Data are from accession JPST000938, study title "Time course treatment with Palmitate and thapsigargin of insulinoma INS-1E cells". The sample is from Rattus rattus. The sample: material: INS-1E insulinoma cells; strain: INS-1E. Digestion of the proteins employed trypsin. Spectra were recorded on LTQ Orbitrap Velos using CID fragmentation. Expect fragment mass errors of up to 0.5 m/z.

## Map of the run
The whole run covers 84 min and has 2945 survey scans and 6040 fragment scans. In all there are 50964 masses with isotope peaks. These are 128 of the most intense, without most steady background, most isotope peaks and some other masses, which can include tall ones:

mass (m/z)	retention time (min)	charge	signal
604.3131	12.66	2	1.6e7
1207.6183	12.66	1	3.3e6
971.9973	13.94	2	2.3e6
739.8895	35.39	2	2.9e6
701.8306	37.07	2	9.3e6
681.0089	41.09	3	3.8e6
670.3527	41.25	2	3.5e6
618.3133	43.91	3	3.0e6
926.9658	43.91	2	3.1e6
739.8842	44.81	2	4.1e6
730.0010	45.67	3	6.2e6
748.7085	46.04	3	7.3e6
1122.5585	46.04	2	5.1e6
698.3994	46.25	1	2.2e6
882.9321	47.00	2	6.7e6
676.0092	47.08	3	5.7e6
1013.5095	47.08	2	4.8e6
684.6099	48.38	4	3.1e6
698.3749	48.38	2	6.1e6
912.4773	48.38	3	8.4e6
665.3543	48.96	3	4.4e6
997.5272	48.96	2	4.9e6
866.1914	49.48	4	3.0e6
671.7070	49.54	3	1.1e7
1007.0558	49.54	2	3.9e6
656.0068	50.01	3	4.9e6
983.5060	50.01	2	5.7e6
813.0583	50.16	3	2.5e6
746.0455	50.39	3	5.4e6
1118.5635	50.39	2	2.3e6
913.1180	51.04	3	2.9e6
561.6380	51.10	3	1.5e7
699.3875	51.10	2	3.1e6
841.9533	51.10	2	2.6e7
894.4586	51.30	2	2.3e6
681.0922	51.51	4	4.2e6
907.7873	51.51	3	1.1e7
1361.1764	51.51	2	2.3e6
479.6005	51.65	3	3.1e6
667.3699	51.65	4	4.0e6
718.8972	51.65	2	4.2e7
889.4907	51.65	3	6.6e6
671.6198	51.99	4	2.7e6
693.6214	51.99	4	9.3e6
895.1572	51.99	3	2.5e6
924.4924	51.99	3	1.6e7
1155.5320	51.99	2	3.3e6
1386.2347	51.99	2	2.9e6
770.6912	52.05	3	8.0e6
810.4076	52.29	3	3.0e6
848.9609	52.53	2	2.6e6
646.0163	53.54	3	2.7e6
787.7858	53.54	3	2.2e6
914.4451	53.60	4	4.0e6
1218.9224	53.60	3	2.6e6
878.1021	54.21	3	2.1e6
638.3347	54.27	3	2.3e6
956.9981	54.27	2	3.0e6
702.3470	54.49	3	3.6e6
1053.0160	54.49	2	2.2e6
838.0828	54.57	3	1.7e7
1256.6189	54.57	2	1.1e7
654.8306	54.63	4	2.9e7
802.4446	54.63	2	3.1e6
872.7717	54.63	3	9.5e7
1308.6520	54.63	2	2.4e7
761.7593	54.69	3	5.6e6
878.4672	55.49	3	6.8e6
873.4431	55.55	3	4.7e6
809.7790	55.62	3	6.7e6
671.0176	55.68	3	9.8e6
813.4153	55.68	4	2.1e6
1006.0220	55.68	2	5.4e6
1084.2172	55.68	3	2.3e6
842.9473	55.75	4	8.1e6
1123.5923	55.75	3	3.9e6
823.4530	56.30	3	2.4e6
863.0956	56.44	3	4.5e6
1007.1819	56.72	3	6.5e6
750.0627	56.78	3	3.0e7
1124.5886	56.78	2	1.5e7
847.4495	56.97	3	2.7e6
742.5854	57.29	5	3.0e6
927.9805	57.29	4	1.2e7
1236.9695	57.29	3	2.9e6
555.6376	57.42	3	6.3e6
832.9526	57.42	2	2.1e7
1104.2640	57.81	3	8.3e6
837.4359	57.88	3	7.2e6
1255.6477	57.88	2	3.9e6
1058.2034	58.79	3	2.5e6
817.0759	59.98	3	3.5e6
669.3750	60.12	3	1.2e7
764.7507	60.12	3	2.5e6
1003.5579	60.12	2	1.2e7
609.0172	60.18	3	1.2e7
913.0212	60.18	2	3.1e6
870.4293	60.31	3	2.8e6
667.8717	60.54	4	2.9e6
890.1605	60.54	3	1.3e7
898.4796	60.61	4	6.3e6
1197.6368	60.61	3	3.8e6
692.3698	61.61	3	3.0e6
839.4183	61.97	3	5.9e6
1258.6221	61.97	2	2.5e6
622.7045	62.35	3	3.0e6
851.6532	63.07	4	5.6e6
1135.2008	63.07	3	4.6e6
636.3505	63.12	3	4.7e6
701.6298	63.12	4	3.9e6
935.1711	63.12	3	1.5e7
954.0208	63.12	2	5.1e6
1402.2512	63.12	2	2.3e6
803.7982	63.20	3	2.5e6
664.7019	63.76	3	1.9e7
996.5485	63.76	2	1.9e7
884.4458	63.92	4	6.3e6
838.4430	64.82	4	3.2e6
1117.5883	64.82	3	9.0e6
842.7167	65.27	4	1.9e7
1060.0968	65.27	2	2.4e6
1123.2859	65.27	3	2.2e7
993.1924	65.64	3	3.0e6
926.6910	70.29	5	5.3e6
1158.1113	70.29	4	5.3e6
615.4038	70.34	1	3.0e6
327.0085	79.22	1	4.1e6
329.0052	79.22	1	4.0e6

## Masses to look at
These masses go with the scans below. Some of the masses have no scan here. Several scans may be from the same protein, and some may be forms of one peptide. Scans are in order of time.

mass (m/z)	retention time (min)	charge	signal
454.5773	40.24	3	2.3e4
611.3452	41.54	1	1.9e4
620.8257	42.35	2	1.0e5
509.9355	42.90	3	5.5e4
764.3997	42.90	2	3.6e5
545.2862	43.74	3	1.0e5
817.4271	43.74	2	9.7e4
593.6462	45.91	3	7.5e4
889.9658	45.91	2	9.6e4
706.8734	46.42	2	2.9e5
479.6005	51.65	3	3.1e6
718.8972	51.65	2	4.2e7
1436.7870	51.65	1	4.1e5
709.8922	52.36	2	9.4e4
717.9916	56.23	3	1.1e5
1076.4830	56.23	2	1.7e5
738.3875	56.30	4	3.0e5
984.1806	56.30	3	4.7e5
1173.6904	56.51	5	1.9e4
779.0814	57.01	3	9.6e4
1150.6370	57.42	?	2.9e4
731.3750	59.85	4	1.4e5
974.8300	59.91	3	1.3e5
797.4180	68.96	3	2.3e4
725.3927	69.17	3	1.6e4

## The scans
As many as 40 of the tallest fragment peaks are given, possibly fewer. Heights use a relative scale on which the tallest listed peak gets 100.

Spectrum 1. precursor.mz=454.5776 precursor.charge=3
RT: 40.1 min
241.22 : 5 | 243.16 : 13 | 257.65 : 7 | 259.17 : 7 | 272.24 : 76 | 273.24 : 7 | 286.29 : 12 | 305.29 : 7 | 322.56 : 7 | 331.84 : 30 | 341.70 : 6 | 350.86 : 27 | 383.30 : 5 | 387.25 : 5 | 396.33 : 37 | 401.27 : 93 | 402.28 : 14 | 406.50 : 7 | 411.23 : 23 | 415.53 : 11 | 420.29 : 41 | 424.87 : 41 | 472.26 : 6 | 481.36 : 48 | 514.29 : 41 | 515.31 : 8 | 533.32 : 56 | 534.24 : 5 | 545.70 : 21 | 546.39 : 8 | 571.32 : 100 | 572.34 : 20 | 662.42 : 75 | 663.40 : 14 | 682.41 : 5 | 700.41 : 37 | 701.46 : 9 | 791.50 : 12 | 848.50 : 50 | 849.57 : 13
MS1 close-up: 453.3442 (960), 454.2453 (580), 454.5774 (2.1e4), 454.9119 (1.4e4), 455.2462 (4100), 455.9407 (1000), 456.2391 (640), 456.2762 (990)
Peak identities:
  257.65 y4^2+
  272.24 y2
  286.29 y5^2+
  331.84 b3^2+
  341.70 y6-18^2+
  350.86 y6^2+
  383.30 y3-18
  387.25 b4-18^2+
  396.33 b4^2+
  401.27 y3
  402.28 y3 isotope
  415.53 y7^2+
  420.29 b1
  424.87 b5^2+
  481.36 b6^2+
  514.29 y4
  515.31 y4 isotope
  533.32 b2
  534.24 b2 isotope
  545.70 b7^2+
  571.32 y5
  572.34 y5 isotope
  662.42 b3
  663.40 b3 isotope
  682.41 y6-18
  700.41 y6
  701.46 y6 isotope
  791.50 b4
  848.50 b5
  849.57 b5 isotope
What it could be:
1. [+304.2054]-DLEEGLEPR, 0.99

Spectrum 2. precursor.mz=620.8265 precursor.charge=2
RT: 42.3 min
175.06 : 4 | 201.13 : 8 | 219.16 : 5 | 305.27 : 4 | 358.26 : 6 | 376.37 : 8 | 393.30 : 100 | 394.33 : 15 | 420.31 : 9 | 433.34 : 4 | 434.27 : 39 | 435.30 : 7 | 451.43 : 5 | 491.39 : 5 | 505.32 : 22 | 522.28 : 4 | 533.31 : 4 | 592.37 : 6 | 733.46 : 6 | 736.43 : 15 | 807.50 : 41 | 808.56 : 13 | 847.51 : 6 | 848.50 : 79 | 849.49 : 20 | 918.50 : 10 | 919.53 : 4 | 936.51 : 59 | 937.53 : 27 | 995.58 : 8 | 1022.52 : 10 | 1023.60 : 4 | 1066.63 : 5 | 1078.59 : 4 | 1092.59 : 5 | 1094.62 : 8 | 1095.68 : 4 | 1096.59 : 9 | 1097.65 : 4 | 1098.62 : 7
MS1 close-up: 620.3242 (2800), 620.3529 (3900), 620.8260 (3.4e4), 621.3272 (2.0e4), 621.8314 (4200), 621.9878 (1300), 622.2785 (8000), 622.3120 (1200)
Peak identities:
  175.06 y1
  376.37 y3-17
  393.30 y3
  394.33 y3 isotope
  434.27 b1
  435.30 b1 isotope
  491.39 y4-17
  505.32 b2
  592.37 a3
  733.46 b4
  736.43 y6
  807.50 y7
  808.56 y7 isotope
  848.50 b5
  849.49 b5 isotope
  995.58 b6
  1066.63 b7
What it could be:
1. [+304.2054]-EADLDFAR, 0.98

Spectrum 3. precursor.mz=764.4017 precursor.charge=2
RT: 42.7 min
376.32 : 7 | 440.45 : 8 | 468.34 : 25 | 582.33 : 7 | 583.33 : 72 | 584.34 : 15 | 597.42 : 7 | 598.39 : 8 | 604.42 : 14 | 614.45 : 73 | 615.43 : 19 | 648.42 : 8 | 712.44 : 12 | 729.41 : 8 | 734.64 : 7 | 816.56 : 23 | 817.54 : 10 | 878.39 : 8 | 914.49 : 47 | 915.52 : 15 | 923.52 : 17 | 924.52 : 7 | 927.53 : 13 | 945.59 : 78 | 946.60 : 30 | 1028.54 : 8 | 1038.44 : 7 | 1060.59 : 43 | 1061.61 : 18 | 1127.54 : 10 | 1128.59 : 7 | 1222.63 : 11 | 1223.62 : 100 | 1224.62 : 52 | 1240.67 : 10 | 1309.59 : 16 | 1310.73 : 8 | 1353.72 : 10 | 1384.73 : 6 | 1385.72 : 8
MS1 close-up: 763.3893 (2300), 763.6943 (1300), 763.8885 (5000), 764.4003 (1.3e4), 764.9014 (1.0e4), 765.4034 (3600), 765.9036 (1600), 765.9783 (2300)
Peak identities:
  440.45 a1
  468.34 b1
  583.33 b2
  584.34 b2 isotope
  597.42 y5-17
  614.45 y5
  615.43 y5 isotope
  712.44 b3
  729.41 y6
  816.56 y7
  817.54 y7 isotope
  914.49 b5
  915.52 b5 isotope
  927.53 y8-18
  945.59 y8
  946.60 y8 isotope
  1028.54 b6
  1060.59 y9
  1061.61 y9 isotope
  1127.54 b7
  1128.59 b7 isotope
  1222.63 b8-18
  1223.62 b8-17
  1224.62 b8-17 isotope
  1240.67 b8
  1353.72 b9
What it could be:
1. [+304.2054]-YDESDNVLIR, 0.99

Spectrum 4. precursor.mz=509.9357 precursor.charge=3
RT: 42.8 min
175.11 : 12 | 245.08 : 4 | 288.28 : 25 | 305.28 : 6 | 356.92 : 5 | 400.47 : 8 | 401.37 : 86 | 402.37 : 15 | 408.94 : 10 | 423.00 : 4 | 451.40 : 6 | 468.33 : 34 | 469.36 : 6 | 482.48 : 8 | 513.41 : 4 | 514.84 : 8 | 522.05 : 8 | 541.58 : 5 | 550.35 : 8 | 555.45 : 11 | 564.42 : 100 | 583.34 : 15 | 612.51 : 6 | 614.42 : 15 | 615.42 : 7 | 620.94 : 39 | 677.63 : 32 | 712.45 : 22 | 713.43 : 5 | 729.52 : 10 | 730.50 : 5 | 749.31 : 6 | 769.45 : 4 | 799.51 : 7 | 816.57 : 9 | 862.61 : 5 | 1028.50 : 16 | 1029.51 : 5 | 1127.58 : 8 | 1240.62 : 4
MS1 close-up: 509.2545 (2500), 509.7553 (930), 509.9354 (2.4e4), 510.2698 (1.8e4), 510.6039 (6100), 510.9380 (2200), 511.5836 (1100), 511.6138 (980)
The same neutral mass as scan 3, at another charge and at about the same time. Shared peaks include scan 3's b2, b3, b6, b7, b8, y5, y6 and y7.
Peak identities:
  175.11 y1
  288.28 y2
  400.47 b4^2+ or y7-17^2+
  401.37 y3
  402.37 y3 isotope
  408.94 y7^2+
  468.33 b1
  469.36 b1 isotope
  482.48 y4-18
  514.84 b6^2+
  522.05 y9-18^2+
  555.45 b7-18^2+ or a2
  564.42 b7^2+
  583.34 b2
  614.42 y5
  615.42 y5 isotope
  620.94 b8^2+
  677.63 b9^2+
  712.45 b3
  713.43 b3 isotope
  729.52 y6
  730.50 y6 isotope
  816.57 y7
  1028.50 b6
  1029.51 b6 isotope
  1127.58 b7
  1240.62 b8
What it could be:
1. [+304.2054]-YDESDNVLIR, 0.99

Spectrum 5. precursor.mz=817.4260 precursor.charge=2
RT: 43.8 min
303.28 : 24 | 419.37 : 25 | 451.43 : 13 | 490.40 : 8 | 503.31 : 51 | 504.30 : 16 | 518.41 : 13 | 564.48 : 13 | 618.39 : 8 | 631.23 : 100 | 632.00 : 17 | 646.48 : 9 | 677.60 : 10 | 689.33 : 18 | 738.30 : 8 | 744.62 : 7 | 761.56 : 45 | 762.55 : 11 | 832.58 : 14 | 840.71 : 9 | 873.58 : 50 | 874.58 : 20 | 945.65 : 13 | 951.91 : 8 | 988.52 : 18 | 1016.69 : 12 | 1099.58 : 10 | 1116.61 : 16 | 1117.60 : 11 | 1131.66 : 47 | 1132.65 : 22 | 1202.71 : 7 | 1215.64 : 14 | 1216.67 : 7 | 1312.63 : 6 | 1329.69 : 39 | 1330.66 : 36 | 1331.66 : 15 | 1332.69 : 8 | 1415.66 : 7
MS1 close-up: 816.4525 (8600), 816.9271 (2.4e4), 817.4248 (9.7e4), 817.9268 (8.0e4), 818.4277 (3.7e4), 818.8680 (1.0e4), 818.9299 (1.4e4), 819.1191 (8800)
Peak identities:
  303.28 y2
  419.37 b1
  490.40 a2
  503.31 y4
  504.30 y4 isotope
  518.41 b2
  618.39 y5
  646.48 b3
  689.33 y6
  744.62 b4-17
  761.56 b4
  762.55 b4 isotope
  832.58 b5
  873.58 y8
  874.58 y8 isotope
  945.65 b6
  988.52 y9
  1016.69 b7
  1099.58 y10-17
  1116.61 y10
  1117.60 y10 isotope
  1131.66 b8
  1132.65 b8 isotope
  1202.71 b9
  1215.64 y11
  1216.67 y11 isotope
What it could be:
1. [+304.2054]-NVQDAIADAEQR, 0.99

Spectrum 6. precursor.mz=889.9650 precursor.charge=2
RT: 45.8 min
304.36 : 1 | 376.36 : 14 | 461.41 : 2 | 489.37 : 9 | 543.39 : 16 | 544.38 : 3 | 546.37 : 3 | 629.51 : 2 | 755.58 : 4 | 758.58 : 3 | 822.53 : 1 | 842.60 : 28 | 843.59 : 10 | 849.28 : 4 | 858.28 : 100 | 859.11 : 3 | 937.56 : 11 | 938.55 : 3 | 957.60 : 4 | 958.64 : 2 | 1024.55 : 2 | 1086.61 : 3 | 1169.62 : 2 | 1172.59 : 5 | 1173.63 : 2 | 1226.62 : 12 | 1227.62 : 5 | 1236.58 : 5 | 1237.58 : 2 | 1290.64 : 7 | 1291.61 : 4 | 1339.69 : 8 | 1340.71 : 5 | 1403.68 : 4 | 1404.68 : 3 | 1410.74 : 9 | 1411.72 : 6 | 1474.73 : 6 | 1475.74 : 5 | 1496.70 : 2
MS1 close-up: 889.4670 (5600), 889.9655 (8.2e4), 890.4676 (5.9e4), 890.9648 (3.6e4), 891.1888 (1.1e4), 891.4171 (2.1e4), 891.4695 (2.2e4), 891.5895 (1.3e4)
Peak identities:
  376.36 b1
  461.41 a2
  489.37 b2
  543.39 y5
  544.38 y5 isotope
  546.37 b3
  755.58 y7
  822.53 b5
  842.60 y8
  843.59 y8 isotope
  937.56 b6
  938.55 b6 isotope
  957.60 y9
  958.64 y9 isotope
  1024.55 b7
  1086.61 y10
  1236.58 b9
  1237.58 b9 isotope
  1290.64 y12
  1291.61 y12 isotope
  1403.68 y13
  1404.68 y13 isotope
What it could be:
1. [+304.2054]-AIGM[+15.9949]EDSPDLLAAR, 0.99

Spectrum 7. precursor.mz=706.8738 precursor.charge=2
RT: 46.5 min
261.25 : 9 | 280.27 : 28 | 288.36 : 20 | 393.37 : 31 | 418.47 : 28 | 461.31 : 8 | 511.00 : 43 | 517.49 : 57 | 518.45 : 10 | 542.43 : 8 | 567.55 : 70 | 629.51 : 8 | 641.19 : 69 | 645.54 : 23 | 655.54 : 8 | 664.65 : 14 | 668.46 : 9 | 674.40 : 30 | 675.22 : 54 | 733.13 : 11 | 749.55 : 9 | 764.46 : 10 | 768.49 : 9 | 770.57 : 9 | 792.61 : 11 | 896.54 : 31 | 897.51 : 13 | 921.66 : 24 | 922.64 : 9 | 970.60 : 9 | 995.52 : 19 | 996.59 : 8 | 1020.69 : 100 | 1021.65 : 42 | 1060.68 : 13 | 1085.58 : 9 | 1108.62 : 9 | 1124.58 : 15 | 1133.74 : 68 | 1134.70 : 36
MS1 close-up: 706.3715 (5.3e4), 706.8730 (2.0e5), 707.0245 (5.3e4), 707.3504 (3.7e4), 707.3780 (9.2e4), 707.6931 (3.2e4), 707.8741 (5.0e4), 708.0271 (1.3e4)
Peak identities:
  280.27 y2
  393.37 y3
  418.47 b1
  517.49 b2
  518.45 b2 isotope
  645.54 b3
  768.49 y6
  792.61 b4
  896.54 y7
  897.51 y7 isotope
  921.66 b5
  922.64 b5 isotope
  995.52 y8
  996.59 y8 isotope
  1020.69 b6
  1021.65 b6 isotope
  1133.74 b7
  1134.70 b7 isotope
What it could be:
1. [+304.2054]-LVQM[+15.9949]EVLM[+15.9949]N, 0.99

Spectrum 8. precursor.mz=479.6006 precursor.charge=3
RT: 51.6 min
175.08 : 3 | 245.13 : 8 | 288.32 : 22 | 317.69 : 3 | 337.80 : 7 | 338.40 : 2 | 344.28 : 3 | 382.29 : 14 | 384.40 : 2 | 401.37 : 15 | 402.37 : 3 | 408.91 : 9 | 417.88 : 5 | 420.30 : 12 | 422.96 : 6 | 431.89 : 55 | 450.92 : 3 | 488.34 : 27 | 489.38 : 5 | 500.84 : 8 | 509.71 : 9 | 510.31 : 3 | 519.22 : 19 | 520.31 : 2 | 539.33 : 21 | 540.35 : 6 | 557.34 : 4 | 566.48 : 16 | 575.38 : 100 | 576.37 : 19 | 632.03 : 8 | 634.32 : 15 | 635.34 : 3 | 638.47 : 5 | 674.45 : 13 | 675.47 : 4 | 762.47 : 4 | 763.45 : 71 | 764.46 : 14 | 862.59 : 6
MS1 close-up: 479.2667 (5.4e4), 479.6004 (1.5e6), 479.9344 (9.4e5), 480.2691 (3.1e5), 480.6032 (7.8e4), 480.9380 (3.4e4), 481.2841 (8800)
Peak identities:
  175.08 y1
  288.32 y2 or y5^2+
  337.80 y6^2+
  382.29 b4^2+
  384.40 y3-17
  401.37 y3
  420.30 b1
  422.96 b5-18^2+
  431.89 b5^2+
  450.92 y8-18^2+
  488.34 y4
  489.38 y4 isotope
  509.71 y9^2+ or b7-18^2+
  519.22 b2 or b7^2+
  557.34 y5-18
  566.48 b8-18^2+
  575.38 y5 or b8^2+
  632.03 b9^2+
  634.32 b3
  635.34 b3 isotope
  674.45 y6
  675.47 y6 isotope
  763.45 b4
  764.46 b4 isotope
  862.59 b5
What it could be:
1. [+304.2054]-DVDEVSSLLR, 0.99

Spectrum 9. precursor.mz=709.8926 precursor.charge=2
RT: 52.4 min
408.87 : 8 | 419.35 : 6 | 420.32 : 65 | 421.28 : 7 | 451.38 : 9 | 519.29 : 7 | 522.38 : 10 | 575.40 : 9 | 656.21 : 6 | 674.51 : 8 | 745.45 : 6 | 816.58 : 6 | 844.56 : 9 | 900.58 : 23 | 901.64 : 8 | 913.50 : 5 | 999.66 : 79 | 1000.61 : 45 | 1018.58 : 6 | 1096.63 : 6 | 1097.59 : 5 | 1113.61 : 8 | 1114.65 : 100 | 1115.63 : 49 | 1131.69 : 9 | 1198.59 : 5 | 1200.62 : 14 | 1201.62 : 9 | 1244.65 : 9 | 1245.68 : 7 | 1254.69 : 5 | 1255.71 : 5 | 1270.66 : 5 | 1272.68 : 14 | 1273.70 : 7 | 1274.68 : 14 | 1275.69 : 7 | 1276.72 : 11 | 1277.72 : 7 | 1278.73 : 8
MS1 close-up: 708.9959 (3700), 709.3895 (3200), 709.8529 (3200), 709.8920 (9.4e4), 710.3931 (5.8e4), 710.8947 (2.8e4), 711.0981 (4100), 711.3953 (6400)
Against scan 8, this peptide measures about 18.01 Da lighter. Recurring here: that scan's b1 and y6. Shifted by that mass: that scan's b4 to 745.45, b5 to 844.56.
Peak identities:
  420.32 b1
  421.28 b1 isotope
  519.29 b2
  575.40 y5
  674.51 y6
  745.45 b4
  816.58 a5
  844.56 b5
  900.58 y8
  901.64 y8 isotope
  913.50 b6-18
  999.66 y9
  1000.61 y9 isotope
  1018.58 b7
  1113.61 b8-18
  1131.69 b8
  1244.65 b9
  1245.68 b9 isotope
What it could be:
1. [+304.2054]-DVD[-18.0106]EVSSLLR, 0.65
2. [+304.2054]-DVDE[-18.0106]VSSLLR, 0.25

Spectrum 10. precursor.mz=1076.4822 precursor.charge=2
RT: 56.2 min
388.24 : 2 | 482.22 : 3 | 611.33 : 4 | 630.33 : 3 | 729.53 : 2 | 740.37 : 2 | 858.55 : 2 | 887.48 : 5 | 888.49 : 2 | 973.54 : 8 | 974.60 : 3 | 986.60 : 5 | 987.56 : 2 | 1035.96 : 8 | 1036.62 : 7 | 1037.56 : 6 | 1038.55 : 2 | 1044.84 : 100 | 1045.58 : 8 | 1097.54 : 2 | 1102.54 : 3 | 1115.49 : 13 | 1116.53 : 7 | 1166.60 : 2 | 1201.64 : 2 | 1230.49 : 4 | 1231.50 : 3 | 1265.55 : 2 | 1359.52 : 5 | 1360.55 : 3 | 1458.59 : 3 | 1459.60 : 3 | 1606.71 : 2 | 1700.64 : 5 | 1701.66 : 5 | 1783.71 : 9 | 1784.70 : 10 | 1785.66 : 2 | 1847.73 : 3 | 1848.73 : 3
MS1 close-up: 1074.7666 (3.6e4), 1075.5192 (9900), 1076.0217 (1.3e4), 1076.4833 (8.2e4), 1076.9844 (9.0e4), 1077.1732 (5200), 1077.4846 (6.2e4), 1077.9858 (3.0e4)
Peak identities:
  482.22 y3
  611.33 y4
  740.37 y5
  887.48 y6
  888.49 y6 isotope
  986.60 y7
  987.56 y7 isotope
  1097.54 y8-18
  1115.49 y8
  1116.53 y8 isotope
  1166.60 b7
  1230.49 y9
  1231.50 y9 isotope
  1265.55 b8
  1359.52 y10
  1360.55 y10 isotope
  1458.59 y11
  1459.60 y11 isotope
  1700.64 y13
  1701.66 y13 isotope
What it could be:
1. [+304.2054]-M[+15.9949]NQVEDEVFEEFC[+57.0215]R, 0.99

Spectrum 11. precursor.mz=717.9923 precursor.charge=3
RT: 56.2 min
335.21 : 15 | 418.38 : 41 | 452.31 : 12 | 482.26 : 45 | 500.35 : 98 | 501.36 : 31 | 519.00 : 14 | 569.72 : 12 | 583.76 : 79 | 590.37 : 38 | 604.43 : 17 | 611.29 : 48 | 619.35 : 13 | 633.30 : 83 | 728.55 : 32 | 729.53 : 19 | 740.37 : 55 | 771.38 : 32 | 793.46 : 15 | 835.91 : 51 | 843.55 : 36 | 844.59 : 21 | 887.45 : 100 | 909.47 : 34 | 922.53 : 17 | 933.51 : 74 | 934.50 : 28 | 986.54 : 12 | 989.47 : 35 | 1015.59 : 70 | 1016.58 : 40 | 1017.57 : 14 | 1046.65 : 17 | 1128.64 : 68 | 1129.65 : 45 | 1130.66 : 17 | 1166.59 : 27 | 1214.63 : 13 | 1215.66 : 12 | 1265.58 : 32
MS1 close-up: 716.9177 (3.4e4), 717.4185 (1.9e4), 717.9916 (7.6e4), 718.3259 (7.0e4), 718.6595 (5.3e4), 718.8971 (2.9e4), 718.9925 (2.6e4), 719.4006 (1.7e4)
Same neutral mass as scan 10, in a different charge state and at about the same time. The peaks in common include that scan's b7, b8, y3, y4, y5, y6 and y7.
Peak identities:
  335.21 y2
  452.31 b1
  482.26 y3
  583.76 b7^2+
  611.29 y4
  633.30 b8^2+
  740.37 y5
  771.38 b10^2+
  793.46 b4
  835.91 b11^2+
  887.45 y6
  909.47 b12^2+
  922.53 b5
  986.54 y7
  989.47 b13^2+
  1166.59 b7
  1265.58 b8
What it could be:
1. [+304.2054]-M[+15.9949]NQVEDEVFEEFC[+57.0215]R, 0.99

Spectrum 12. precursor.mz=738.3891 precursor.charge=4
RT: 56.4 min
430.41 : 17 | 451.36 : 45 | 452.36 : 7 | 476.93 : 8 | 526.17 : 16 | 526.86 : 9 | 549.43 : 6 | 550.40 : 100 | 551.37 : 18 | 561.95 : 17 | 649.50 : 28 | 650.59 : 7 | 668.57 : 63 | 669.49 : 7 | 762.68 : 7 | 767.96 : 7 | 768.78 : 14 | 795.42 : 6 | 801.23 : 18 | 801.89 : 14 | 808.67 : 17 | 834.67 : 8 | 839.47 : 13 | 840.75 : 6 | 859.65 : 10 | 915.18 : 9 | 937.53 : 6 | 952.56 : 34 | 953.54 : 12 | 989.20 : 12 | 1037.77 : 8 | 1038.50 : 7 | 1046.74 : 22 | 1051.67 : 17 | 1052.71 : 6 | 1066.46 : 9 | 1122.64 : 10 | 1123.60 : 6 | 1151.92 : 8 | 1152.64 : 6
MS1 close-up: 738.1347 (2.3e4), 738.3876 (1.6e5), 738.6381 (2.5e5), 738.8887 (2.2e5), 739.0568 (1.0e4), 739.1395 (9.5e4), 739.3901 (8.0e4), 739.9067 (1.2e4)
Peak identities:
  430.41 y5^2+
  451.36 y1
  452.36 y1 isotope
  476.93 b6^2+
  550.40 y2
  551.37 y2 isotope
  561.95 b8^2+
  649.50 y3
  650.59 y3 isotope
  668.57 b10^2+
  762.68 y4
  808.67 y11^2+
  839.47 b5
  859.65 y5
  915.18 y13^2+
  952.56 b6
  953.54 b6 isotope
  989.20 b15^2+
  1037.77 b16-18^2+
  1046.74 b16^2+
  1051.67 b7
  1052.71 b7 isotope
  1122.64 b8
  1123.60 b8 isotope
What it could be:
1. [+304.2054]-EGNYAIVANVESM[+15.9949]DYDPLVVK[+304.2054], 0.99

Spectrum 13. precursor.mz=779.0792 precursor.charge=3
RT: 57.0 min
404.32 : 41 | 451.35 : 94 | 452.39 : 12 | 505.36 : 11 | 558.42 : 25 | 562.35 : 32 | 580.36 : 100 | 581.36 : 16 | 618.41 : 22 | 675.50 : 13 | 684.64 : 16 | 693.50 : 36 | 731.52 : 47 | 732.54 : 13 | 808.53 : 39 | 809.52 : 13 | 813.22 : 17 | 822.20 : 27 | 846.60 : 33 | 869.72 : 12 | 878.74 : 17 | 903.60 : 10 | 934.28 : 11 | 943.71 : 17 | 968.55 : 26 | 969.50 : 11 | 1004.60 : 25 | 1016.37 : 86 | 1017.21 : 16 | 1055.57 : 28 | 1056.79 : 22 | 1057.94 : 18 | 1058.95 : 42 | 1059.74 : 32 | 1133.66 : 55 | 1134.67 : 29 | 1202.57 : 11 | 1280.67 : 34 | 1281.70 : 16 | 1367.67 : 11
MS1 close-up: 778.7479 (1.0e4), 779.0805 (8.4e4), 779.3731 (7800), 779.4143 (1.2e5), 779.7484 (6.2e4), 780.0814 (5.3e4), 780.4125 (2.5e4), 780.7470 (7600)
Peak identities:
  404.32 b1
  451.35 y1
  452.39 y1 isotope
  505.36 b2
  558.42 b8-18^2+
  562.35 y2-18
  580.36 y2
  581.36 y2 isotope
  618.41 b3
  675.50 y3-18 or b10-18^2+
  684.64 b10^2+
  693.50 y3
  731.52 b4
  732.54 b4 isotope
  808.53 y4
  809.52 y4 isotope
  822.20 b12^2+
  846.60 b5
  869.72 b13-18^2+
  878.74 b13^2+
  903.60 b6
  934.28 b14-18^2+
  968.55 y5
  969.50 y5 isotope
  1004.60 b7
  1055.57 y6
  1133.66 b8
  1134.67 b8 isotope
  1202.57 y7
  1280.67 b9
  1281.70 b9 isotope
  1367.67 b10
What it could be:
1. [+304.2054]-VTLLDGTEFSC[+57.0215]DLEK[+304.2054], 0.99

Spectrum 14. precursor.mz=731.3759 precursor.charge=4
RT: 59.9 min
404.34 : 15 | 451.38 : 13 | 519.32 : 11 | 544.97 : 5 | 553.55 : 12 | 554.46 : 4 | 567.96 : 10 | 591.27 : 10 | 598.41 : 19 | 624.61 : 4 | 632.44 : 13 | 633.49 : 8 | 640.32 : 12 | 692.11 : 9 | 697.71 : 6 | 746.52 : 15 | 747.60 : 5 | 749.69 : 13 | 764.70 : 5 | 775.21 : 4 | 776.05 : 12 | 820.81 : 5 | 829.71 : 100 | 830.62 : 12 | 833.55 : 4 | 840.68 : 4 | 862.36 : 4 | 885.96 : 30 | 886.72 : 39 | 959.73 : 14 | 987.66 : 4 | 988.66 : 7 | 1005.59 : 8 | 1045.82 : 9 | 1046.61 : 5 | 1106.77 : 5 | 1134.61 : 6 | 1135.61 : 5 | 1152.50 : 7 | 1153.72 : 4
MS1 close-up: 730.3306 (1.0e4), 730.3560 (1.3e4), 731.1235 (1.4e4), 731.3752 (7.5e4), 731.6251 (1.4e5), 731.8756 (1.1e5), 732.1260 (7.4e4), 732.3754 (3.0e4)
Peak identities:
  404.34 b1
  451.38 y1
  519.32 b2
  553.55 y10^3+
  591.27 y11^3+
  598.41 y2
  632.44 b3
  640.32 y12^3+
  692.11 y8^2+
  746.52 b4
  747.60 b4 isotope
  749.69 y9^2+
  829.71 y10^2+
  833.55 b5
  885.96 y11^2+
  959.73 y12^2+
  1005.59 b7
  1045.82 y14^2+
  1106.77 b16^2+
  1134.61 b8-18
  1152.50 b8
What it could be:
1. [+304.2054]-VDLNSN[+0.9840]GFIC[+57.0215]DYELHELFK[+304.2054], 0.90

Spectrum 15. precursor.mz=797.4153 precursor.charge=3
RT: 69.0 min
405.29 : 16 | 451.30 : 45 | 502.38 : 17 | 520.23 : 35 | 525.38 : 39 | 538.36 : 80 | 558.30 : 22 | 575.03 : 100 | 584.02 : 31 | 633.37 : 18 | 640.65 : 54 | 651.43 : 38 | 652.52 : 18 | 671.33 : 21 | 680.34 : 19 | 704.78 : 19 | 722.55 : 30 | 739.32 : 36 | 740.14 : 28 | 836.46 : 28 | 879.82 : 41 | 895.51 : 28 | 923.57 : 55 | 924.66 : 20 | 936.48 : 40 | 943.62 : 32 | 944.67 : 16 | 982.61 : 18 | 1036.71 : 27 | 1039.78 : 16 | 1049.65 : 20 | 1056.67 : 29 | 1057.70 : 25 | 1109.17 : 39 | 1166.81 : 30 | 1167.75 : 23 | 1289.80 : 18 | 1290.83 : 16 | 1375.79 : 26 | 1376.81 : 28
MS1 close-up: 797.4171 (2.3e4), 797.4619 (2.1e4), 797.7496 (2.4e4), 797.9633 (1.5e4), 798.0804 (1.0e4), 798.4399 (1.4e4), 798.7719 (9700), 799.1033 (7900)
Peak identities:
  405.29 y3
  502.38 y4-18
  520.23 y4
  584.02 b8^2+
  633.37 y5
  640.65 b9^2+
  879.82 b13^2+
  895.51 y7 or b5
  936.48 b14^2+
  982.61 y8
  1166.81 b8
  1167.75 b8 isotope
What it could be:
1. [+304.2054]-NLEYAATVLESVYIDETR, 0.90

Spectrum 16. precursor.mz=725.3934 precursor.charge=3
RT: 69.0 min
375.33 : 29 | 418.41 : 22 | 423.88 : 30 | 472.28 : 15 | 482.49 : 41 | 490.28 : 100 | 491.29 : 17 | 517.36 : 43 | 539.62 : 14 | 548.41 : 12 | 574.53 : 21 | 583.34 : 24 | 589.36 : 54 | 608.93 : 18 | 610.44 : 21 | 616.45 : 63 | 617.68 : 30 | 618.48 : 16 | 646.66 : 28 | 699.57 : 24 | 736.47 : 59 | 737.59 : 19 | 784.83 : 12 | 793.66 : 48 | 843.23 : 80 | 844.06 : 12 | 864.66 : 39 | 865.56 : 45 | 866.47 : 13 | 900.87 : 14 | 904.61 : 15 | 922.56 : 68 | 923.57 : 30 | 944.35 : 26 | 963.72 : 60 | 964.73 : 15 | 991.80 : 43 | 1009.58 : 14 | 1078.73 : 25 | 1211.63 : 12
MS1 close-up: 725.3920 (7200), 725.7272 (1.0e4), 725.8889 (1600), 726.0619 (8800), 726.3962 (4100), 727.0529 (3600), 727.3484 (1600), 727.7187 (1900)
Peak identities:
  375.33 y3
  418.41 b1
  472.28 y4-18
  490.28 y4
  491.29 y4 isotope
  517.36 b2
  574.53 b8-18^2+
  583.34 b8^2+
  589.36 y5
  616.45 b3
  699.57 b4-18
  736.47 y6
  737.59 y6 isotope
  793.66 b12^2+
  843.23 b13^2+
  864.66 b5
  865.56 y7
  866.47 y7 isotope
  900.87 b14^2+
  922.56 y8
  923.57 y8 isotope
  944.35 b15^2+
  963.72 b6
  964.73 b6 isotope
  991.80 b16-18^2+
  1009.58 y9
  1078.73 b7
  1211.63 y11
What it could be:
1. [+304.2054]-LVVTFVDSSGEFVDSIR, 0.99

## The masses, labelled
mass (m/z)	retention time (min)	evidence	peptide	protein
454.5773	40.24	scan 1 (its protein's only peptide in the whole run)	[+304.2054]-DLEEGLEPR	Pex6 (rests on one peptide)
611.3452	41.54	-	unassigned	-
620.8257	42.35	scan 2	[+304.2054]-EADLDFAR	Exoc4
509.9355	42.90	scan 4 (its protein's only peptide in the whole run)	[+304.2054]-YDESDNVLIR	Timm44 (rests on one peptide)
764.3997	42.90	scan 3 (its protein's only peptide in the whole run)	[+304.2054]-YDESDNVLIR	Timm44 (rests on one peptide)
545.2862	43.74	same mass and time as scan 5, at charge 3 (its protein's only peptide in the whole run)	[+304.2054]-NVQDAIADAEQR	KRT2 of Homo sapiens (or a close relative), a contaminant (rests on one peptide)
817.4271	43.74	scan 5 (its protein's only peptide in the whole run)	[+304.2054]-NVQDAIADAEQR	KRT2 of Homo sapiens (or a close relative), a contaminant (rests on one peptide)
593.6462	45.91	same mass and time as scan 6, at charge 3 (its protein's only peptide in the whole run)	[+304.2054]-AIGM[+15.9949]EDSPDLLAAR	Asns (rests on one peptide)
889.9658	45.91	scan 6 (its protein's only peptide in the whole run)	[+304.2054]-AIGM[+15.9949]EDSPDLLAAR	Asns (rests on one peptide)
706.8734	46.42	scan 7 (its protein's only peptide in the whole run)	[+304.2054]-LVQM[+15.9949]EVLM[+15.9949]N	Nup93 (rests on one peptide)
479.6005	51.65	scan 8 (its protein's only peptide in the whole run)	[+304.2054]-DVDEVSSLLR	Cct8 (rests on one peptide)
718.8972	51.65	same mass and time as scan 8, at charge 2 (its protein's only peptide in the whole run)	[+304.2054]-DVDEVSSLLR	Cct8 (rests on one peptide)
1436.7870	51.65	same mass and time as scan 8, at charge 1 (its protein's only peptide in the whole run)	[+304.2054]-DVDEVSSLLR	Cct8 (rests on one peptide)
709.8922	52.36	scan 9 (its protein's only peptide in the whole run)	[+304.2054]-DVD[-18.0106]EVSSLLR (site uncertain)	Cct8 (rests on one peptide)
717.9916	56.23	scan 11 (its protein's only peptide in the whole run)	[+304.2054]-M[+15.9949]NQVEDEVFEEFC[+57.0215]R	Smc1a (rests on one peptide)
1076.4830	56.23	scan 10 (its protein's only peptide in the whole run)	[+304.2054]-M[+15.9949]NQVEDEVFEEFC[+57.0215]R	Smc1a (rests on one peptide)
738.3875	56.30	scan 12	[+304.2054]-EGNYAIVANVESM[+15.9949]DYDPLVVK[+304.2054]	Exoc4
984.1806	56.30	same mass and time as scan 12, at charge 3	[+304.2054]-EGNYAIVANVESM[+15.9949]DYDPLVVK[+304.2054]	Exoc4
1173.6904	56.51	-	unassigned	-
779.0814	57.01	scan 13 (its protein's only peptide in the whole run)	[+304.2054]-VTLLDGTEFSC[+57.0215]DLEK[+304.2054]	Epb41l2 (rests on one peptide)
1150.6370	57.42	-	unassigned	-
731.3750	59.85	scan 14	[+304.2054]-VDLNSN[+0.9840]GFIC[+57.0215]DYELHELFK[+304.2054]	Pls3
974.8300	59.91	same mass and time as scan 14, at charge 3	[+304.2054]-VDLNSN[+0.9840]GFIC[+57.0215]DYELHELFK[+304.2054]	Pls3
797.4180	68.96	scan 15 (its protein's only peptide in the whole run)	[+304.2054]-NLEYAATVLESVYIDETR	Pde1c (rests on one peptide)
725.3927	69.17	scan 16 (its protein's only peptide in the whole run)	[+304.2054]-LVVTFVDSSGEFVDSIR	Cilp2 (rests on one peptide)

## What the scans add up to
- Scans 2 and 12: 2 peptides of Exocyst complex component 4 (Exoc4, Q62824, Rattus norvegicus). These scans cover residues 797-817 and 890-897 of its 975 residues.